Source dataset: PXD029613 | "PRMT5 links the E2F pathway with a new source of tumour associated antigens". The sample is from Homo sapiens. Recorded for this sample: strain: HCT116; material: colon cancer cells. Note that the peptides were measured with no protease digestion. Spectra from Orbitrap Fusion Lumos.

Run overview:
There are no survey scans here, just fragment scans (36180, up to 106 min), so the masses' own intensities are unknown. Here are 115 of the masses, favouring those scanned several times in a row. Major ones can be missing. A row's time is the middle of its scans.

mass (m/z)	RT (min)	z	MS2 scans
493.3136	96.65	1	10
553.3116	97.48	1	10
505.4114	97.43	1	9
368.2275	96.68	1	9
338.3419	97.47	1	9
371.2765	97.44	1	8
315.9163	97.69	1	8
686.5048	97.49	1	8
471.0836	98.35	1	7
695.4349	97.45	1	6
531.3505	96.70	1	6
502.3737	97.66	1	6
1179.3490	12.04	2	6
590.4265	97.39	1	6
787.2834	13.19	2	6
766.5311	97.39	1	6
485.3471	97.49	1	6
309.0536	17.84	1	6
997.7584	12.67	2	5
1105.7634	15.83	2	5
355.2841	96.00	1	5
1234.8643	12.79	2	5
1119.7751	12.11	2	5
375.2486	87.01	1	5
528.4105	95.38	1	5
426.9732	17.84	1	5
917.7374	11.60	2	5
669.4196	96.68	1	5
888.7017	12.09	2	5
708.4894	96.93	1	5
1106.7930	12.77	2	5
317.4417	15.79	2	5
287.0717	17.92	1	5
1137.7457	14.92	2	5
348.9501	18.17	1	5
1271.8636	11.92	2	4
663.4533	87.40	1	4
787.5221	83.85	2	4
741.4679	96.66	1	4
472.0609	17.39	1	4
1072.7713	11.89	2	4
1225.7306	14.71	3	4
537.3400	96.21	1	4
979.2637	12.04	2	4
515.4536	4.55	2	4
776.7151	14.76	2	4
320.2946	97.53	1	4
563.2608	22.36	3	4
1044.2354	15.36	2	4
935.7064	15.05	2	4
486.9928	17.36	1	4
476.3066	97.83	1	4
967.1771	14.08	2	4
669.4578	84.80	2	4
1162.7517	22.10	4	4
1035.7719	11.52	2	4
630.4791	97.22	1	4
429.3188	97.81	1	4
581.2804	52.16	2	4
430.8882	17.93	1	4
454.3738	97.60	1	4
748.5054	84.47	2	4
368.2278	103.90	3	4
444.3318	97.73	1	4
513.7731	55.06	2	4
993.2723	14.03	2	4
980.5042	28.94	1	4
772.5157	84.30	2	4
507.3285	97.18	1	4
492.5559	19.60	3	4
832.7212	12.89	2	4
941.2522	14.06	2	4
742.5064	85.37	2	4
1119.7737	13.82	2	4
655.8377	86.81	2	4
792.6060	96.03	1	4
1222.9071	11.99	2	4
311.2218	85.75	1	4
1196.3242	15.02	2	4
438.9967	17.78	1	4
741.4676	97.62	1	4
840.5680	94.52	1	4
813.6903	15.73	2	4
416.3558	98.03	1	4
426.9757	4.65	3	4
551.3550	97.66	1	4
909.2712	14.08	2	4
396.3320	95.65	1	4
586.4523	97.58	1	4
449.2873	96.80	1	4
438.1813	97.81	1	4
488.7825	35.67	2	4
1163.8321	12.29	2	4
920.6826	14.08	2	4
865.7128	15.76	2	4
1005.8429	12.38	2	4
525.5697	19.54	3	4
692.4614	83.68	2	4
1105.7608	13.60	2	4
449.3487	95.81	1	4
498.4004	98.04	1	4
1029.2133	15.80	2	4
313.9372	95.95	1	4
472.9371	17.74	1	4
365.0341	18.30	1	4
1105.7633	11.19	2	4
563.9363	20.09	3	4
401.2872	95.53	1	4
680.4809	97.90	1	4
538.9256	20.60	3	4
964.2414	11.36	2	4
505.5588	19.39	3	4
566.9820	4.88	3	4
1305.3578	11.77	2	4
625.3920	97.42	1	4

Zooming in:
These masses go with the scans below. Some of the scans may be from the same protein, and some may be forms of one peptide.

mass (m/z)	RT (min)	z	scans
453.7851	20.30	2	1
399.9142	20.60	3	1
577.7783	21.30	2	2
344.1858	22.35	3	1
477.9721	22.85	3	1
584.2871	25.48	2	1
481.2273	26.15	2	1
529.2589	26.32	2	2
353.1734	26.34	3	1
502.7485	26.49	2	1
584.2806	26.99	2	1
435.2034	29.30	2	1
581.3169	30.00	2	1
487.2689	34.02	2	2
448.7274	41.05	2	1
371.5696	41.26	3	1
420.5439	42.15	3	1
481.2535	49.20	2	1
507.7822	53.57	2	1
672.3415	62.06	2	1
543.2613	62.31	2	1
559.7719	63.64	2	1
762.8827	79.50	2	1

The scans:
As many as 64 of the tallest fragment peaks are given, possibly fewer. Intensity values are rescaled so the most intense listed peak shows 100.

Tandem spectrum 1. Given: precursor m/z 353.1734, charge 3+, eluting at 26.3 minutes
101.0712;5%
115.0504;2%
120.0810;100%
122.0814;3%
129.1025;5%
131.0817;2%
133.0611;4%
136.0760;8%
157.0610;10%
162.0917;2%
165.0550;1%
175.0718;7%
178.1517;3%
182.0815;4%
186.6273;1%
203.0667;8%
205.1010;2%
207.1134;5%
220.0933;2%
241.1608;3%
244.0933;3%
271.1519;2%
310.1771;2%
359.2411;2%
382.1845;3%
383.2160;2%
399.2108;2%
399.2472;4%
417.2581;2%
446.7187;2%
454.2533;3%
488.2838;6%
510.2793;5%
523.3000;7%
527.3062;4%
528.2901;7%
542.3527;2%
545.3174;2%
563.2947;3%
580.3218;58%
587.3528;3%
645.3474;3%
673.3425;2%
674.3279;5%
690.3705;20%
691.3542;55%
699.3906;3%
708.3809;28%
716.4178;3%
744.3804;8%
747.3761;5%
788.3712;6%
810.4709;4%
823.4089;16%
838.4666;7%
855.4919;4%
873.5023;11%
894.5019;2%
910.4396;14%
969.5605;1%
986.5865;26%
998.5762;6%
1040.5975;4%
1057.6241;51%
Identified fragments: 101.0712 Q immonium; 115.0504 int GG; 120.0810 F immonium; 136.0760 Y immonium; 175.0718 int SD-CO; 182.0815 y1; 203.0667 int SD; 207.1134 a2; 244.0933 int DQ; 271.1519 int GGR; 310.1771 y2; 399.2108 int QGGR; 399.2472 int GGRK; 446.7187 y8-H2O²⁺; 523.3000 y4; 563.2947 y5-NH3; 580.3218 y5; 691.3542 y6-NH3; 708.3809 y6; 823.4089 y7; 910.4396 y8
Interpretation: FSDQGGRKY (confidence 99%)
Likely interfering peptide: RRSAVERLA (3+), giving 359.2411 y3; 488.2838 y4; 587.3528 y5; 699.3906 b6; 855.4919 b7

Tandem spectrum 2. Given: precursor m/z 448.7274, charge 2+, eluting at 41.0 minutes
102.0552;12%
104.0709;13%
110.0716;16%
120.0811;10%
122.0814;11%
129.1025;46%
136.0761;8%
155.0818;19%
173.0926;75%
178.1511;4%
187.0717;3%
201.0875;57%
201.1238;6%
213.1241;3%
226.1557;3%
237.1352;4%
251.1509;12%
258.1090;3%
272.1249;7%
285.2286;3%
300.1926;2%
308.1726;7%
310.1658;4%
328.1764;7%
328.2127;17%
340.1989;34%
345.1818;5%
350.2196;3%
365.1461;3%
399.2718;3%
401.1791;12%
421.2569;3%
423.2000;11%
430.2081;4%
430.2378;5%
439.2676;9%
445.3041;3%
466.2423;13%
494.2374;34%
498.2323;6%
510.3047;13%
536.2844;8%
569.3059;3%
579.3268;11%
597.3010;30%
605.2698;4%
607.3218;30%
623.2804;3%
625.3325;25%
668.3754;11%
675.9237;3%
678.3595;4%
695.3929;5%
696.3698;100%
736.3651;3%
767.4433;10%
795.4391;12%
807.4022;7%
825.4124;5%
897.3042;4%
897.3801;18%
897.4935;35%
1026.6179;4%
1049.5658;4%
Identified fragments: 102.0552 E immonium; 110.0716 H immonium; 173.0926 a2; 187.0717 int AD; 201.0875 b2; 237.1352 int VH; 251.1509 int HL; 258.1090 int ADA; 272.1249 b3; 308.1726 int AVH; 340.1989 y3; 350.2196 int VHL; 421.2569 y4-H2O; 423.2000 int DAVH; 439.2676 y4; 510.3047 y5; 607.3218 y6-H2O; 625.3325 y6; 678.3595 y7-H2O; 696.3698 y7; 807.4022 b8; 825.4124 y8
Interpretation: AEADAVHLA (confidence 99%)

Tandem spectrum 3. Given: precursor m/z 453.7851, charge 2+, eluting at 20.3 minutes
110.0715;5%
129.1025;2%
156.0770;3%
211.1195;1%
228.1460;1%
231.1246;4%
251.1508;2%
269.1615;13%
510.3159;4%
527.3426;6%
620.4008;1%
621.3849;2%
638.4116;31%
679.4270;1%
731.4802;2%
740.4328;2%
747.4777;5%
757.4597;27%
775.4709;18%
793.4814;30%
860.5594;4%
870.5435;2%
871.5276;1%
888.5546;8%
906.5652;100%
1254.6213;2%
Identified fragments: 110.0715 H immonium; 211.1195 b2-NH3; 228.1460 b2; 251.1508 y2-H2O; 269.1615 y2; 510.3159 b5; 620.4008 b6-H2O; 621.3849 b6-NH3; 638.4116 b6; 679.4270 y6; 747.4777 a7; 757.4597 b7-H2O; 775.4709 b7; 906.5652 prec
Interpretation: ARGPKKHL (confidence 99%)

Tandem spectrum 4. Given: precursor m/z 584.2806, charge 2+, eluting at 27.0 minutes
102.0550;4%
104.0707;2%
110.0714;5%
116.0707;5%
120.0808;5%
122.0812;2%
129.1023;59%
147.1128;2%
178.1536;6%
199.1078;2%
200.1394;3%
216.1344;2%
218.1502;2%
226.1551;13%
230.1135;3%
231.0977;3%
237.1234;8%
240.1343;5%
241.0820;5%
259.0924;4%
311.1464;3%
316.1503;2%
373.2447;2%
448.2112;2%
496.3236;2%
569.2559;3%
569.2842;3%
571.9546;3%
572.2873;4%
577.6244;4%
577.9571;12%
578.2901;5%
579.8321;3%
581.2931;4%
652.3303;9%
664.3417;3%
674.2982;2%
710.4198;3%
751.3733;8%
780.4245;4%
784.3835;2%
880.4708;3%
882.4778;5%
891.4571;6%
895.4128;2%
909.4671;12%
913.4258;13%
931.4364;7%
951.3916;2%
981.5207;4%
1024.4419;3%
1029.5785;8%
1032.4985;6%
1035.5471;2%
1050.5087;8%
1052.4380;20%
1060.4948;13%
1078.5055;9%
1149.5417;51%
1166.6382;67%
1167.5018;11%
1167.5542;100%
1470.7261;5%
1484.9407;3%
Identified fragments: 102.0550 a1; 120.0808 F immonium; 231.0977 a2; 237.1234 y2; 241.0820 b2-H2O; 259.0924 b2; 569.2559 b5-H2O; 581.2931 y5; 652.3303 y6; 674.2982 b6; 780.4245 y7; 784.3835 b7-H2O; 891.4571 y8-H2O; 909.4671 y8; 913.4258 b8-H2O; 931.4364 b8; 1050.5087 a9; 1060.4948 b9-H2O; 1078.5055 b9; 1167.5542 prec
Interpretation: EEEKASKEFA (confidence 99%)

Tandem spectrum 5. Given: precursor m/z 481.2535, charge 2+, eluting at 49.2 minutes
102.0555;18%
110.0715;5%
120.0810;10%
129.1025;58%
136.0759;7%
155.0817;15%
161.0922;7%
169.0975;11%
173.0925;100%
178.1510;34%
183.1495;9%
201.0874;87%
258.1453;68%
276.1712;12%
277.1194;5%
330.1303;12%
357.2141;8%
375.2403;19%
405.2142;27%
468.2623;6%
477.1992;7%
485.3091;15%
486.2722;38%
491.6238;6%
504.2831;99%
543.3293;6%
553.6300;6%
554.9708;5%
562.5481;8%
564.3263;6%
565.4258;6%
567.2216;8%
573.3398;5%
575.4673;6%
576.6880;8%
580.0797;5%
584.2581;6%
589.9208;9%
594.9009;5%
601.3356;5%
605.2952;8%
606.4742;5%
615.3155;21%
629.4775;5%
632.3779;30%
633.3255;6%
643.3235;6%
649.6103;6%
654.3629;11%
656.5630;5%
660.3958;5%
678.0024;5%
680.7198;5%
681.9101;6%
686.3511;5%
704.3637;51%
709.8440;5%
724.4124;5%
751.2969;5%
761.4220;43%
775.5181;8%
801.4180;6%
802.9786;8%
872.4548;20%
Identified fragments: 102.0555 E immonium; 120.0810 F immonium; 161.0922 y2; 169.0975 int PA; 173.0925 a2; 201.0874 b2; 258.1453 y3; 276.1712 int FK; 277.1194 int EF; 330.1303 b3; 357.2141 y4; 375.2403 int FKV; 405.2142 int EFK; 477.1992 b4; 485.3091 y5; 504.2831 int EFKV; 605.2952 b5; 632.3779 y6; 686.3511 b6-H2O; 704.3637 b6; 761.4220 y7; 801.4180 b7; 872.4548 b8
Interpretation: AEEFKVPAA (confidence 99%)

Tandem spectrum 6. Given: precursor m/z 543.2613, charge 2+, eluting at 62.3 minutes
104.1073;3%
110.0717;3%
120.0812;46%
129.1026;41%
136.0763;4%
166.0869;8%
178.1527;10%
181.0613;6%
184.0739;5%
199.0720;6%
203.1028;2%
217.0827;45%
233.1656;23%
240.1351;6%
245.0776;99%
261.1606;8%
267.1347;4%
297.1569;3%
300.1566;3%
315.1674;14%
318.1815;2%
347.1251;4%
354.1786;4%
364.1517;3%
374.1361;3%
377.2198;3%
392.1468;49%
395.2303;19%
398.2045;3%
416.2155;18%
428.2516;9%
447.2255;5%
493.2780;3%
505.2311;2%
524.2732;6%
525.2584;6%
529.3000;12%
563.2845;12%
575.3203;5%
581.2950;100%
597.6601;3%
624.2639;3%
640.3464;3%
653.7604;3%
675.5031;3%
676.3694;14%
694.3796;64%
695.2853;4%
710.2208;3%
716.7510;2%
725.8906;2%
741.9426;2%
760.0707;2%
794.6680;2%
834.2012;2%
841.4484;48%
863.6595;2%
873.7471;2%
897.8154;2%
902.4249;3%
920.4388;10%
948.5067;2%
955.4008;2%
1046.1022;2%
Identified fragments: 120.0812 F immonium; 166.0869 y1; 217.0827 a2; 233.1656 int FI-CO; 245.0776 b2; 261.1606 int FI; 267.1347 y2; 297.1569 int GEK-H2O; 300.1566 int IGE; 315.1674 int GEK; 318.1815 int FIG; 364.1517 a3; 374.1361 b3-H2O; 377.2198 y3-H2O; 392.1468 b3; 395.2303 y3; 416.2155 int GEKT; 428.2516 int IGEK; 447.2255 int EFIG; 505.2311 b4; 524.2732 y4; 563.2845 y5-H2O; 581.2950 y5; 676.3694 y6-H2O; 694.3796 y6; 841.4484 y7; 902.4249 b8-H2O; 920.4388 b8
Interpretation: DEFIGEKTF (confidence 99%)

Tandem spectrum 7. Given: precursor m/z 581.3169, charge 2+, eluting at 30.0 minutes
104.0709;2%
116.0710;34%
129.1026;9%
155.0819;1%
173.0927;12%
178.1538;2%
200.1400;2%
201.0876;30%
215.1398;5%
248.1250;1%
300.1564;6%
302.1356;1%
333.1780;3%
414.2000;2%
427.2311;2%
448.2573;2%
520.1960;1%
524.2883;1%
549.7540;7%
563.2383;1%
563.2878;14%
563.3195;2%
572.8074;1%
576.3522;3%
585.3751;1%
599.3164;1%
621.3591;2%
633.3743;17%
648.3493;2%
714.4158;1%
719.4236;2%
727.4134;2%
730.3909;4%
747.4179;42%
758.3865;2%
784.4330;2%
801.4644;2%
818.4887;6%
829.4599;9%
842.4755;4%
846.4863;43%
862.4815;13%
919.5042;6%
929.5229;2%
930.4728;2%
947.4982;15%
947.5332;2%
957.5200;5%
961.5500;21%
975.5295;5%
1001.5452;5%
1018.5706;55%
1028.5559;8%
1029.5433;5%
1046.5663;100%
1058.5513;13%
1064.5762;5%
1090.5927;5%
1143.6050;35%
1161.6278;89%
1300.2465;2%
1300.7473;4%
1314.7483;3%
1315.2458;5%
Identified fragments: 116.0710 y1; 173.0927 a2; 201.0876 b2; 215.1398 y2; 300.1564 b3; 414.2000 b4; 448.2573 int KGYV; 563.3195 y5; 572.8074 prec-NH3²⁺; 599.3164 b6; 727.4134 b7; 784.4330 b8; 862.4815 y8; 919.5042 a9; 930.4728 b9-NH3; 947.4982 b9; 961.5500 y9; 1018.5706 a10; 1028.5559 b10-H2O; 1029.5433 b10-NH3; 1046.5663 b10; 1090.5927 y10; 1161.6278 prec
Interpretation: AEVNGKKGYVP (confidence 99%)

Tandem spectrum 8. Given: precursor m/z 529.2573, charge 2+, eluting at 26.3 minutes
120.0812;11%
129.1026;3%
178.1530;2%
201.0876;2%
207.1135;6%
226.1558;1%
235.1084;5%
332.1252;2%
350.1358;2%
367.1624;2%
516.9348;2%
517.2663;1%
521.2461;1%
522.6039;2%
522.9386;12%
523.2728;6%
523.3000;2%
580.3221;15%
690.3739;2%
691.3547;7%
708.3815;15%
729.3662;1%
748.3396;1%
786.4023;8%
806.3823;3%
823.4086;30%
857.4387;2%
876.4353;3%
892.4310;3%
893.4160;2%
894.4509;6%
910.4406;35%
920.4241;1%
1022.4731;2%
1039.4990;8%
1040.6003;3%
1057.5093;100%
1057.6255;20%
Same neutral mass as scan 1, at another charge and at about the same time. Shared peaks include scan 1's y4, y5, y6, y7 and y8.
Identified fragments: 120.0812 F immonium; 207.1135 a2; 235.1084 b2; 332.1252 b3-H2O; 350.1358 b3; 523.3000 y4; 580.3221 y5; 691.3547 y6-NH3; 708.3815 y6; 748.3396 b7; 806.3823 y7-NH3; 823.4086 y7; 876.4353 b8; 892.4310 y8-H2O; 893.4160 y8-NH3; 910.4406 y8; 1057.5093 prec
Interpretation: FSDQGGRKY (confidence 99%)

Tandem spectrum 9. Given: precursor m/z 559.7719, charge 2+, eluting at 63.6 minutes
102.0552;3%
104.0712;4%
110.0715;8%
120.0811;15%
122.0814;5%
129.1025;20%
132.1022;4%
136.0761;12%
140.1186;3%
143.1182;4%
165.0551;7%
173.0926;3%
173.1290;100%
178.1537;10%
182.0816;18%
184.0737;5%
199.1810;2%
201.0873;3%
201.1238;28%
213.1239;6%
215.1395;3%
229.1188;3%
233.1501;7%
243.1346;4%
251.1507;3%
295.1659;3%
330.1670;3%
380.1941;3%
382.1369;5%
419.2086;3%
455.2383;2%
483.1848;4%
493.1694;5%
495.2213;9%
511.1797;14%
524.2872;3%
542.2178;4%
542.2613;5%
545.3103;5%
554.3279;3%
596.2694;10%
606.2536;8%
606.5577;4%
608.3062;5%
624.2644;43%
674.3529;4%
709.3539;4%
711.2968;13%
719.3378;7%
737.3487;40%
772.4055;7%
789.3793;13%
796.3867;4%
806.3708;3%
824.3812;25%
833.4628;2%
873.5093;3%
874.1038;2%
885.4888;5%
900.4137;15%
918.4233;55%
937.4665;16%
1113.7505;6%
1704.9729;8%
Identified fragments: 102.0552 E immonium; 110.0715 H immonium; 136.0761 Y immonium; 173.1290 a2; 182.0816 y1; 201.1238 b2; 215.1395 int LE-CO; 243.1346 int LE; 251.1507 int HL; 295.1659 y2; 330.1670 b3; 380.1941 int EHL; 382.1369 int DEH; 495.2213 int DEHL; 511.1797 int EDEH; 545.3103 y4; 674.3529 y5; 711.2968 b6; 789.3793 y6; 796.3867 a7; 806.3708 b7-H2O; 824.3812 b7; 900.4137 y7-H2O; 918.4233 y7; 937.4665 b8
Interpretation: SLEDEHLLY (confidence 99%)

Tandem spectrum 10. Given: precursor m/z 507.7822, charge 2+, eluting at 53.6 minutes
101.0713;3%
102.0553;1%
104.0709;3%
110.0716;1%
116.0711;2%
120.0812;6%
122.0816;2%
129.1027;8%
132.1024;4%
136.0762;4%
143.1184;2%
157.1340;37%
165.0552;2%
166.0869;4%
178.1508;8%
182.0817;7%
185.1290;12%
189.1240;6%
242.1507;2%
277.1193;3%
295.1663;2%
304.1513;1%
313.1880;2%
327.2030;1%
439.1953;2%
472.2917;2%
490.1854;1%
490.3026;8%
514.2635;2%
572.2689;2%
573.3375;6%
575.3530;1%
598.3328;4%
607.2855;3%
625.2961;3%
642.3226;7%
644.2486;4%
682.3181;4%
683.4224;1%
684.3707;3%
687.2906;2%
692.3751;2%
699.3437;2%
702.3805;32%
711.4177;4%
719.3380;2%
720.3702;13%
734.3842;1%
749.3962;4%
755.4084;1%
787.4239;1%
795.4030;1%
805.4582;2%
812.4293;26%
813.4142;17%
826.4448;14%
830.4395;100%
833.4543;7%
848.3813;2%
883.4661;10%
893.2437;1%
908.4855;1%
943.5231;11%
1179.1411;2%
Identified fragments: 101.0713 Q immonium; 102.0553 E immonium; 132.1024 y1; 157.1340 a2; 185.1290 b2; 189.1240 y2; 242.1507 int LQ; 304.1513 y3; 313.1880 b3; 514.2635 int ERLD; 573.3375 y5; 598.3328 b5; 683.4224 a6; 684.3707 y6-H2O; 702.3805 y6; 711.4177 b6; 812.4293 y7-H2O; 813.4142 y7-NH3; 826.4448 b7; 830.4395 y7; 883.4661 b8; 943.5231 y8
Interpretation: ALQERLDGL (confidence 99%)

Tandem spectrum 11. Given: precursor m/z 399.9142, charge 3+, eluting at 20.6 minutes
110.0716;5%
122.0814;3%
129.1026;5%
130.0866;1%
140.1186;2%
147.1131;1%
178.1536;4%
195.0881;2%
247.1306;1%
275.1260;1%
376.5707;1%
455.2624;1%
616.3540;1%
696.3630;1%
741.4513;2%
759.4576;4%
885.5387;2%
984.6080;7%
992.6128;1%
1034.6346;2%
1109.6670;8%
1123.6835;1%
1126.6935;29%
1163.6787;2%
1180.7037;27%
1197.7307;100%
Identified fragments: 616.3540 y6; 885.5387 y8; 984.6080 y9; 1034.6346 b9-NH3; 1123.6835 y10-NH3; 1197.7307 prec
Interpretation: GRVIRGQRKGA (confidence 90%)

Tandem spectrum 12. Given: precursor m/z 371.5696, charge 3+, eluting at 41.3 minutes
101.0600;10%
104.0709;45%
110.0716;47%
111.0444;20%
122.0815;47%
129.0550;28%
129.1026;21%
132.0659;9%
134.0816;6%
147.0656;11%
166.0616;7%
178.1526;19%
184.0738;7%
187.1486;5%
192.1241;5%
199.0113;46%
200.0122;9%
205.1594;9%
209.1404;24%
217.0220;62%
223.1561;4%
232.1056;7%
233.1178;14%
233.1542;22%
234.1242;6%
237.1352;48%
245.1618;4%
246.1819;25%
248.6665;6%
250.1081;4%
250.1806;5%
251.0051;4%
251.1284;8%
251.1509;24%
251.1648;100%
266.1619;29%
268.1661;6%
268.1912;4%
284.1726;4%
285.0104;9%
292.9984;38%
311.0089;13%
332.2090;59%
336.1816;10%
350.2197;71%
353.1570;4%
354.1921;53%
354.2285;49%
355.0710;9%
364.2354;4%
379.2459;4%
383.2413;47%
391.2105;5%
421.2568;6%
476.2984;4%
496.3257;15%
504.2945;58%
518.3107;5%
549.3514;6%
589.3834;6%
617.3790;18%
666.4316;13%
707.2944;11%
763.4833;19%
Identified fragments: 110.0716 H immonium; 192.1241 y3²⁺; 209.1404 a2; 237.1352 b2; 246.1819 y2; 248.6665 y4²⁺; 268.1661 int LPG; 332.2090 b3-H2O; 350.2197 b3; 364.2354 int LIH; 379.2459 int IHK; 383.2413 y3; 421.2568 int GLIH; 476.2984 a5; 496.3257 y4; 504.2945 b5; 518.3107 int PGLIH; 589.3834 a6; 617.3790 b6; 666.4316 y6; 763.4833 y7
Interpretation: HVLPGLIHKV (confidence 99%)

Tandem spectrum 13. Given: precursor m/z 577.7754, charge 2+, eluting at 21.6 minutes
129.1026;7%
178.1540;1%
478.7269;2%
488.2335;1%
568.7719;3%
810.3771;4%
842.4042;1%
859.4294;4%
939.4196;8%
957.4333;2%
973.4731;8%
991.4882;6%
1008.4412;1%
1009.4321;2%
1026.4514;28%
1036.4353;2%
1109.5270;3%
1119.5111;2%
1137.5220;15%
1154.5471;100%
Identified fragments: 478.7269 b8-NH3²⁺; 568.7719 prec-H2O²⁺; 810.3771 y6; 842.4042 b7-NH3; 859.4294 b7; 939.4196 y7; 973.4731 b8; 1008.4412 y8-H2O; 1009.4321 y8-NH3; 1026.4514 y8; 1154.5471 prec
Interpretation: KSETRQENY (confidence 99%)

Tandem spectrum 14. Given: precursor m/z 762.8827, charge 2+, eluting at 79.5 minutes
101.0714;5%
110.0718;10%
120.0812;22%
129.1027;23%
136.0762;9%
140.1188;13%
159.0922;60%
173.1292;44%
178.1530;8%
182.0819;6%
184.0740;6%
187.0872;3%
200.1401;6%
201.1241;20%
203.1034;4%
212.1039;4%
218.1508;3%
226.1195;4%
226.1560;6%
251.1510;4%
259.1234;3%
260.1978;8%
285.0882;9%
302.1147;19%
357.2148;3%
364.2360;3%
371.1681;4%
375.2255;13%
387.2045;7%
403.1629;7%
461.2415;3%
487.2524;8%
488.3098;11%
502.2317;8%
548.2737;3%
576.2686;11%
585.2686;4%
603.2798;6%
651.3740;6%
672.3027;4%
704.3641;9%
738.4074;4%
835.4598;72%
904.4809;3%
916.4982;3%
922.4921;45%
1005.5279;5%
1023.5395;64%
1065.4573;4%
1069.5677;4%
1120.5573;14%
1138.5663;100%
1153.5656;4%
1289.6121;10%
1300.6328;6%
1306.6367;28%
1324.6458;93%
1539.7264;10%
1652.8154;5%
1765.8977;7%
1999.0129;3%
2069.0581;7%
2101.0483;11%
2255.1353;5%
Identified fragments: 136.0762 Y immonium; 159.0922 W immonium; 173.1292 a2; 201.1241 b2; 260.1978 y2; 302.1147 int WD; 357.2148 y3-H2O; 375.2255 y3; 387.2045 b3; 403.1629 int WDT; 461.2415 int PSYI; 488.3098 y4; 502.2317 b4; 576.2686 int PSYID; 585.2686 b5-H2O; 603.2798 b5; 651.3740 y5; 672.3027 b6-H2O; 704.3641 int PSYIDK; 738.4074 y6; 835.4598 y7; 904.4809 y8-H2O; 922.4921 y8; 1005.5279 y9-H2O; 1023.5395 y9; 1120.5573 y10-H2O; 1138.5663 y10; 1306.6367 y11-H2O; 1324.6458 y11
Interpretation: SLWDTSPSYIDKL (confidence 99%)

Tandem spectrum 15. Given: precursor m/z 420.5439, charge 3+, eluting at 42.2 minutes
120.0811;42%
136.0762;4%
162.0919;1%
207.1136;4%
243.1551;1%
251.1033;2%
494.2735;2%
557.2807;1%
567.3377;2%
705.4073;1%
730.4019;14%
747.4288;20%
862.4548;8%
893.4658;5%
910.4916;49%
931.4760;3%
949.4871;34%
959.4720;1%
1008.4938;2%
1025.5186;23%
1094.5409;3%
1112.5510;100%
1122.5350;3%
Identified fragments: 120.0811 F immonium; 136.0762 Y immonium; 207.1136 a2; 494.2735 y4; 730.4019 y6-NH3; 747.4288 y6; 893.4658 y7-NH3; 910.4916 y7; 1008.4938 y8-NH3; 1025.5186 y8; 1094.5409 y9-H2O; 1112.5510 y9
Interpretation: FSDYPRGVRY (confidence 99%)

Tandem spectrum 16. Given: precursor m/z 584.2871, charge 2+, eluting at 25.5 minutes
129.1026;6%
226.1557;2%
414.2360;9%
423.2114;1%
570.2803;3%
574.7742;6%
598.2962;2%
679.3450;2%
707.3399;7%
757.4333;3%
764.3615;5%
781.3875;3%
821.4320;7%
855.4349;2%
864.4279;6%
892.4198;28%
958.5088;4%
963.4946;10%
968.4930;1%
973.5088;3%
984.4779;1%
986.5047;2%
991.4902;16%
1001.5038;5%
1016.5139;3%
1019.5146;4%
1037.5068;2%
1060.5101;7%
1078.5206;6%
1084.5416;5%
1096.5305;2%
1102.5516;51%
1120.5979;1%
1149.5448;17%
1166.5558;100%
Identified fragments: 423.2114 b3; 570.2803 b4; 598.2962 y6; 679.3450 a5; 707.3399 b5; 764.3615 b6; 864.4279 a7; 892.4198 b7; 963.4946 a8; 991.4902 b8; 1060.5101 b9-H2O; 1078.5206 b9
Interpretation: REHFHGQVSA (confidence 99%)

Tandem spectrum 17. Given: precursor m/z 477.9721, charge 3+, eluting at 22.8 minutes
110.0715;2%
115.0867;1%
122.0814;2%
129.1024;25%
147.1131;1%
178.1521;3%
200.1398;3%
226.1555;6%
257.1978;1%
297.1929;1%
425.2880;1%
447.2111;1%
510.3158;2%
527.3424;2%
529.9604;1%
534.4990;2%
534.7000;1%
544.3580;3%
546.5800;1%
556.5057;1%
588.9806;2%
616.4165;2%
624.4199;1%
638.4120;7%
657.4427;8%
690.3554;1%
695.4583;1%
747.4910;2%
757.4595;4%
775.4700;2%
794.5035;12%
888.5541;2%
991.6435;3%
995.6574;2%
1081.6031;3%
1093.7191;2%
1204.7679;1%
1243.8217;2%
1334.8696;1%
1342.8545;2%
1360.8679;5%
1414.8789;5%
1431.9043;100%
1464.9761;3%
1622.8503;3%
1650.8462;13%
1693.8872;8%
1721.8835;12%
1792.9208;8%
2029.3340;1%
Against scan 3, this peptide measures about 525.34 Da heavier. Recurring here: that scan's b5, b6 and b7. Shifted by that mass: that scan's y2 to 794.5035 (y7 here), y6 to 1204.7679 (y11 here).
Identified fragments: 110.0715 H immonium; 510.3158 b5; 544.3580 y5; 638.4120 b6; 657.4427 y6; 757.4595 b7-H2O; 775.4700 b7; 794.5035 y7; 888.5541 b8; 1204.7679 y11; 1342.8545 b12; 1360.8679 y12; 1431.9043 prec
Interpretation: ARGPKKHLKRVAA (confidence 99%)

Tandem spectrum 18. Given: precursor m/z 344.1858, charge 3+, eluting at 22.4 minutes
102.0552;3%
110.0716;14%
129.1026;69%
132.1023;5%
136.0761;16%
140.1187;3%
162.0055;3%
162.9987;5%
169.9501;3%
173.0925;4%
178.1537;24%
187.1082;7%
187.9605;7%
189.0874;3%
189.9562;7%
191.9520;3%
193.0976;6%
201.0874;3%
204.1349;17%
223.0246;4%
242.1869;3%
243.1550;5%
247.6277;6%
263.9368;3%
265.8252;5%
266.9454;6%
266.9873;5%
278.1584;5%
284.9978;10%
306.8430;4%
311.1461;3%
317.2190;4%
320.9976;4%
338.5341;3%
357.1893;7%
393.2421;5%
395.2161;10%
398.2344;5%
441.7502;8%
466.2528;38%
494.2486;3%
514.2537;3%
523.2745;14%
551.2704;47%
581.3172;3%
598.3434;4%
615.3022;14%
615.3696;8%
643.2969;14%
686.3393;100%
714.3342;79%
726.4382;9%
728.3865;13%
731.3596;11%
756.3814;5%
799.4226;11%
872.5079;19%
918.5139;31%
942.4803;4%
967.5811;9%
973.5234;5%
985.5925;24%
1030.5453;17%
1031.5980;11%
Identified fragments: 102.0552 E immonium; 110.0716 H immonium; 136.0761 Y immonium; 173.0925 a2; 187.1082 y2-NH3; 201.0874 b2; 204.1349 y2; 247.6277 b4²⁺; 317.2190 y3; 357.1893 b3; 466.2528 a4; 494.2486 b4; 514.2537 int RHGY; 523.2745 a5; 551.2704 b5; 686.3393 a6; 714.3342 b6; 942.4803 y8-NH3; 1030.5453 prec
Interpretation: AERHGYIKG (confidence 99%)

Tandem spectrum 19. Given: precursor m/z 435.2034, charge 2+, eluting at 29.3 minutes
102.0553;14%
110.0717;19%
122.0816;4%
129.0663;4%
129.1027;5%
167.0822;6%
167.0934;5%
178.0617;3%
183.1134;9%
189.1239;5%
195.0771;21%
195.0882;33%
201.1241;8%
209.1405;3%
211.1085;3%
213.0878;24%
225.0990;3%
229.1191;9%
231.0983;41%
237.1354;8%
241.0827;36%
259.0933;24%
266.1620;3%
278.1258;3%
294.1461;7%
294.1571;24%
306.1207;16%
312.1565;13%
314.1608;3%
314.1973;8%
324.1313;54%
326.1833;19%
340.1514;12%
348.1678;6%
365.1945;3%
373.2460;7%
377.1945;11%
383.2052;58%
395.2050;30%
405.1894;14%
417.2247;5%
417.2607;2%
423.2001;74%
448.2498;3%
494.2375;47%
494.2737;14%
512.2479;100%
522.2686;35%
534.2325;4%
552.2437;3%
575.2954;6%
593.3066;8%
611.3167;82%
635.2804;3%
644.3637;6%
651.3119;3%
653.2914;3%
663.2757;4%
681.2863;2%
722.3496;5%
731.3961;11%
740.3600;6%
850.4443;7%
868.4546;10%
Identified fragments: 102.0553 a1; 110.0717 H immonium; 167.0934 int GH-CO; 189.1239 y2; 195.0882 int GH; 201.1241 int EV-CO; 209.1405 int HV-CO; 211.1085 int EV-H2O; 229.1191 int EV; 231.0983 a2; 237.1354 int HV; 241.0827 b2-H2O; 259.0933 b2; 294.1571 int GHV; 306.1207 int EGH-H2O; 324.1313 int EGH; 326.1833 y3; 340.1514 b3-H2O; 365.1945 y4-H2O; 383.2052 y4; 423.2001 int VEGH; 494.2375 y5-H2O; 512.2479 y5; 593.3066 y6-H2O; 611.3167 y6; 653.2914 a6; 663.2757 b6-H2O; 681.2863 b6; 722.3496 y7-H2O; 740.3600 y7
Interpretation: EEVEGHVA (confidence 99%)

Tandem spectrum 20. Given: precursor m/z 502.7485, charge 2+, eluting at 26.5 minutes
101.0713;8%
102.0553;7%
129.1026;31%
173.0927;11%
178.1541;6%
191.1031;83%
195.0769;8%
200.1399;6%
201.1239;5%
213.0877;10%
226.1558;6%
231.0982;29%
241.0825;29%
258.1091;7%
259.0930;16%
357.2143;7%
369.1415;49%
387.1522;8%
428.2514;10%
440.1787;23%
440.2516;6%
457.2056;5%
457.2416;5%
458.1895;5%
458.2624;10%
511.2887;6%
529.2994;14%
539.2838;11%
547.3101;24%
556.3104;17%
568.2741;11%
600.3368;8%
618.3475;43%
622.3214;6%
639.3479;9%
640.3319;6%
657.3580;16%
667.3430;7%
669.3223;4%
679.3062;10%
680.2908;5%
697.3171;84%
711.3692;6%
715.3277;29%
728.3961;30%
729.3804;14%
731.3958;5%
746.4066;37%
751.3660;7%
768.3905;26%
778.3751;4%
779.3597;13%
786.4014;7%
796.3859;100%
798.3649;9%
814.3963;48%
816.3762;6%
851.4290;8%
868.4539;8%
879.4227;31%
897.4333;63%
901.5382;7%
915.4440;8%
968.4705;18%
Identified fragments: 101.0713 Q immonium; 102.0553 a1; 173.0927 y2-H2O; 191.1031 y2; 200.1399 int AK; 201.1239 int VT; 231.0982 a2; 241.0825 b2-H2O; 258.1091 int EQ; 259.0930 b2; 357.2143 int KEV; 369.1415 b3-H2O; 387.1522 b3; 428.2514 int AKEV; 440.1787 b4-H2O; 457.2416 int EQAK; 458.1895 b4; 458.2624 int KEVT; 529.2994 y5-H2O; 547.3101 y5; 568.2741 b5-H2O; 600.3368 y6-H2O; 618.3475 y6; 697.3171 b6-H2O; 715.3277 b6; 728.3961 y7-H2O; 729.3804 y7-NH3; 746.4066 y7; 786.4014 a7; 796.3859 b7-H2O; 814.3963 b7; 897.4333 b8-H2O; 915.4440 b8
Interpretation: EEQAKEVTA (confidence 99%)

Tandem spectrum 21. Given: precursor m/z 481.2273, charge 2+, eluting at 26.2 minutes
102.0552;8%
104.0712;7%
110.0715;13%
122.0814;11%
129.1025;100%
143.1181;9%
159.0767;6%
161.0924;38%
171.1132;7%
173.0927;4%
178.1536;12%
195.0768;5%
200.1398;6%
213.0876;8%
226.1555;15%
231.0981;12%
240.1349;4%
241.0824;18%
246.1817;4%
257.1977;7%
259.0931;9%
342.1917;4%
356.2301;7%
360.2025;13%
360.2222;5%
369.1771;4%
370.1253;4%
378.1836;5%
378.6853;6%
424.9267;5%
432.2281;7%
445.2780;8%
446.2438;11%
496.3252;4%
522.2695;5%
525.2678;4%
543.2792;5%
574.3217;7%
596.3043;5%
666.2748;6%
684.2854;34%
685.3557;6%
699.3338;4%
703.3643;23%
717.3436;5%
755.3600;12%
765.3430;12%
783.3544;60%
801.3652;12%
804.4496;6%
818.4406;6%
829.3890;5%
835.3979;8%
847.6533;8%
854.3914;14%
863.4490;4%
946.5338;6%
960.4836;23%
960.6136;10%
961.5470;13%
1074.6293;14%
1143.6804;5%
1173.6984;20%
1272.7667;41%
Identified fragments: no ion series assigned
Interpretation: not identified

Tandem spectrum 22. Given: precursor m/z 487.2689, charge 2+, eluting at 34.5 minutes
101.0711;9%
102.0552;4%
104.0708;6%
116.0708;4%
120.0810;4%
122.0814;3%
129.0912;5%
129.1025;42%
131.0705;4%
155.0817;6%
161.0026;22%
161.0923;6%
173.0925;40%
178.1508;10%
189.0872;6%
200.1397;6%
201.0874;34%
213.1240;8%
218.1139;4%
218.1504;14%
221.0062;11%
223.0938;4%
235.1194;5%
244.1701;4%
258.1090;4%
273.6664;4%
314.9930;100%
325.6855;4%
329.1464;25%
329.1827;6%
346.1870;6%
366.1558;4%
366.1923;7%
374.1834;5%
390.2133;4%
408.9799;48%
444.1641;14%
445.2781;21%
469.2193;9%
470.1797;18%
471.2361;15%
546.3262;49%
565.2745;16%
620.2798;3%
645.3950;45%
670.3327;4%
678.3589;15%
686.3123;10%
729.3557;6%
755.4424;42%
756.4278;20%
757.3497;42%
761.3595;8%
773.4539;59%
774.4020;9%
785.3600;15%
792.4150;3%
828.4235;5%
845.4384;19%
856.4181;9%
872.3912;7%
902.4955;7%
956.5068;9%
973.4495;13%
Identified fragments: 101.0711 Q immonium; 102.0552 E immonium; 173.0925 a2; 200.1397 y2-H2O; 201.0874 b2; 218.1504 y2; 273.6664 y6²⁺; 329.1464 b3; 329.1827 int QVT; 445.2781 y5; 546.3262 y6; 645.3950 y7; 755.4424 y8-H2O; 756.4278 y8-NH3; 773.4539 y8; 902.4955 y9
Interpretation: AEQVTGGIKA (confidence 99%)

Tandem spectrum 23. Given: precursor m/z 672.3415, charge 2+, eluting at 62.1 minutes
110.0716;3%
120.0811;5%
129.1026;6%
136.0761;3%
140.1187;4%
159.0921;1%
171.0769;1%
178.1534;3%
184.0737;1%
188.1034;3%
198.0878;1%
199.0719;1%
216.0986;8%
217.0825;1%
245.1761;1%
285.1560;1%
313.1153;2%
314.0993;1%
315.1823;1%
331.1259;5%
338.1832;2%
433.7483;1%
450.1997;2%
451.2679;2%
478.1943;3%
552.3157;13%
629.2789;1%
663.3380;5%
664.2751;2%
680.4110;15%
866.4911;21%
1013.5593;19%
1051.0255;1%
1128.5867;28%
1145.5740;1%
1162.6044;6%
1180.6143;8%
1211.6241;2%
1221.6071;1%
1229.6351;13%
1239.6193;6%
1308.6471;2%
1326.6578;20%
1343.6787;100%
Identified fragments: 120.0811 F immonium; 136.0761 Y immonium; 159.0921 W immonium; 188.1034 a2; 198.0878 b2-H2O; 199.0719 b2-NH3; 216.0986 b2; 217.0825 int TD; 313.1153 b3-H2O; 314.0993 b3-NH3; 315.1823 int WK; 331.1259 b3; 338.1832 y2; 433.7483 y6²⁺; 450.1997 a4; 451.2679 y3; 478.1943 b4; 552.3157 y4; 663.3380 prec-H2O²⁺; 664.2751 b5; 680.4110 y5; 866.4911 y6; 1013.5593 y7; 1128.5867 y8; 1145.5740 b9-NH3; 1162.6044 b9; 1211.6241 y9-H2O; 1229.6351 y9; 1343.6787 prec
Interpretation: NTDFWKTLRY (confidence 99%)

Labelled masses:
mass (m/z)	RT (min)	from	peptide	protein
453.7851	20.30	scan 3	ARGPKKHL	RPS4X (or a close relative)
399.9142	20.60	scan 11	GRVIRGQRKGA	RPL8
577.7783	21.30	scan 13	KSETRQENY	LRSAM1
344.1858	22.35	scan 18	AERHGYIKG	RPL8
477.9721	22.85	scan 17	ARGPKKHLKRVAA	RPS4X (or a close relative)
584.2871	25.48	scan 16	REHFHGQVSA	RAB36
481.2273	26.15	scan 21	unassigned	-
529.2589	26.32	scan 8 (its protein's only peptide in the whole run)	FSDQGGRKY	PPM1D (rests on one peptide)
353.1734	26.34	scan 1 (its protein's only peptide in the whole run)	FSDQGGRKY	PPM1D (rests on one peptide)
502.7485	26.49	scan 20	EEQAKEVTA	EIF4G1
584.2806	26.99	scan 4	EEEKASKEFA	WBP4
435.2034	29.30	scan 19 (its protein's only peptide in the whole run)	EEVEGHVA	NCAPH (rests on one peptide)
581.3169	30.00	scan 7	AEVNGKKGYVP	DNMBP
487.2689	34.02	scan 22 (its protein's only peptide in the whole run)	AEQVTGGIKA	PAFAH1B3 (rests on one peptide)
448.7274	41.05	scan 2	AEADAVHLA	RAB36
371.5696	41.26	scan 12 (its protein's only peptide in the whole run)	HVLPGLIHKV	GFUS (rests on one peptide)
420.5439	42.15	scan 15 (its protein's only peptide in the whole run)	FSDYPRGVRY	FBXO6 (rests on one peptide)
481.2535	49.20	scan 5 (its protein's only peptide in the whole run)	AEEFKVPAA	UFM1 (rests on one peptide)
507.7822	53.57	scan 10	ALQERLDGL	NAP1L1
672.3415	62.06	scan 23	NTDFWKTLRY	PARP4
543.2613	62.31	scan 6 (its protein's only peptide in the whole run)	DEFIGEKTF	ATG10 (rests on one peptide)
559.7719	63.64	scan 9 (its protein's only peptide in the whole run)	SLEDEHLLY	B3GALNT1 (rests on one peptide)
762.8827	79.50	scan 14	SLWDTSPSYIDKL	CHEK1

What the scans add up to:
- Scans 2 and 16: 2 peptides of Ras-related protein Rab-36 (RAB36, O95755). These scans cover residues 34-43 and 184-192 of its 267 residues.
- Scans 3 and 17: 2 peptides of Small ribosomal subunit protein eS4, X isoform (RPS4X, P62701). These scans cover residues 2-14 of its 263 residues. Each could also come from a close relative.
- Scans 11 and 18: 2 peptides of Large ribosomal subunit protein uL2 (RPL8, P62917). These scans cover residues 2-12 and 35-43 of its 257 residues.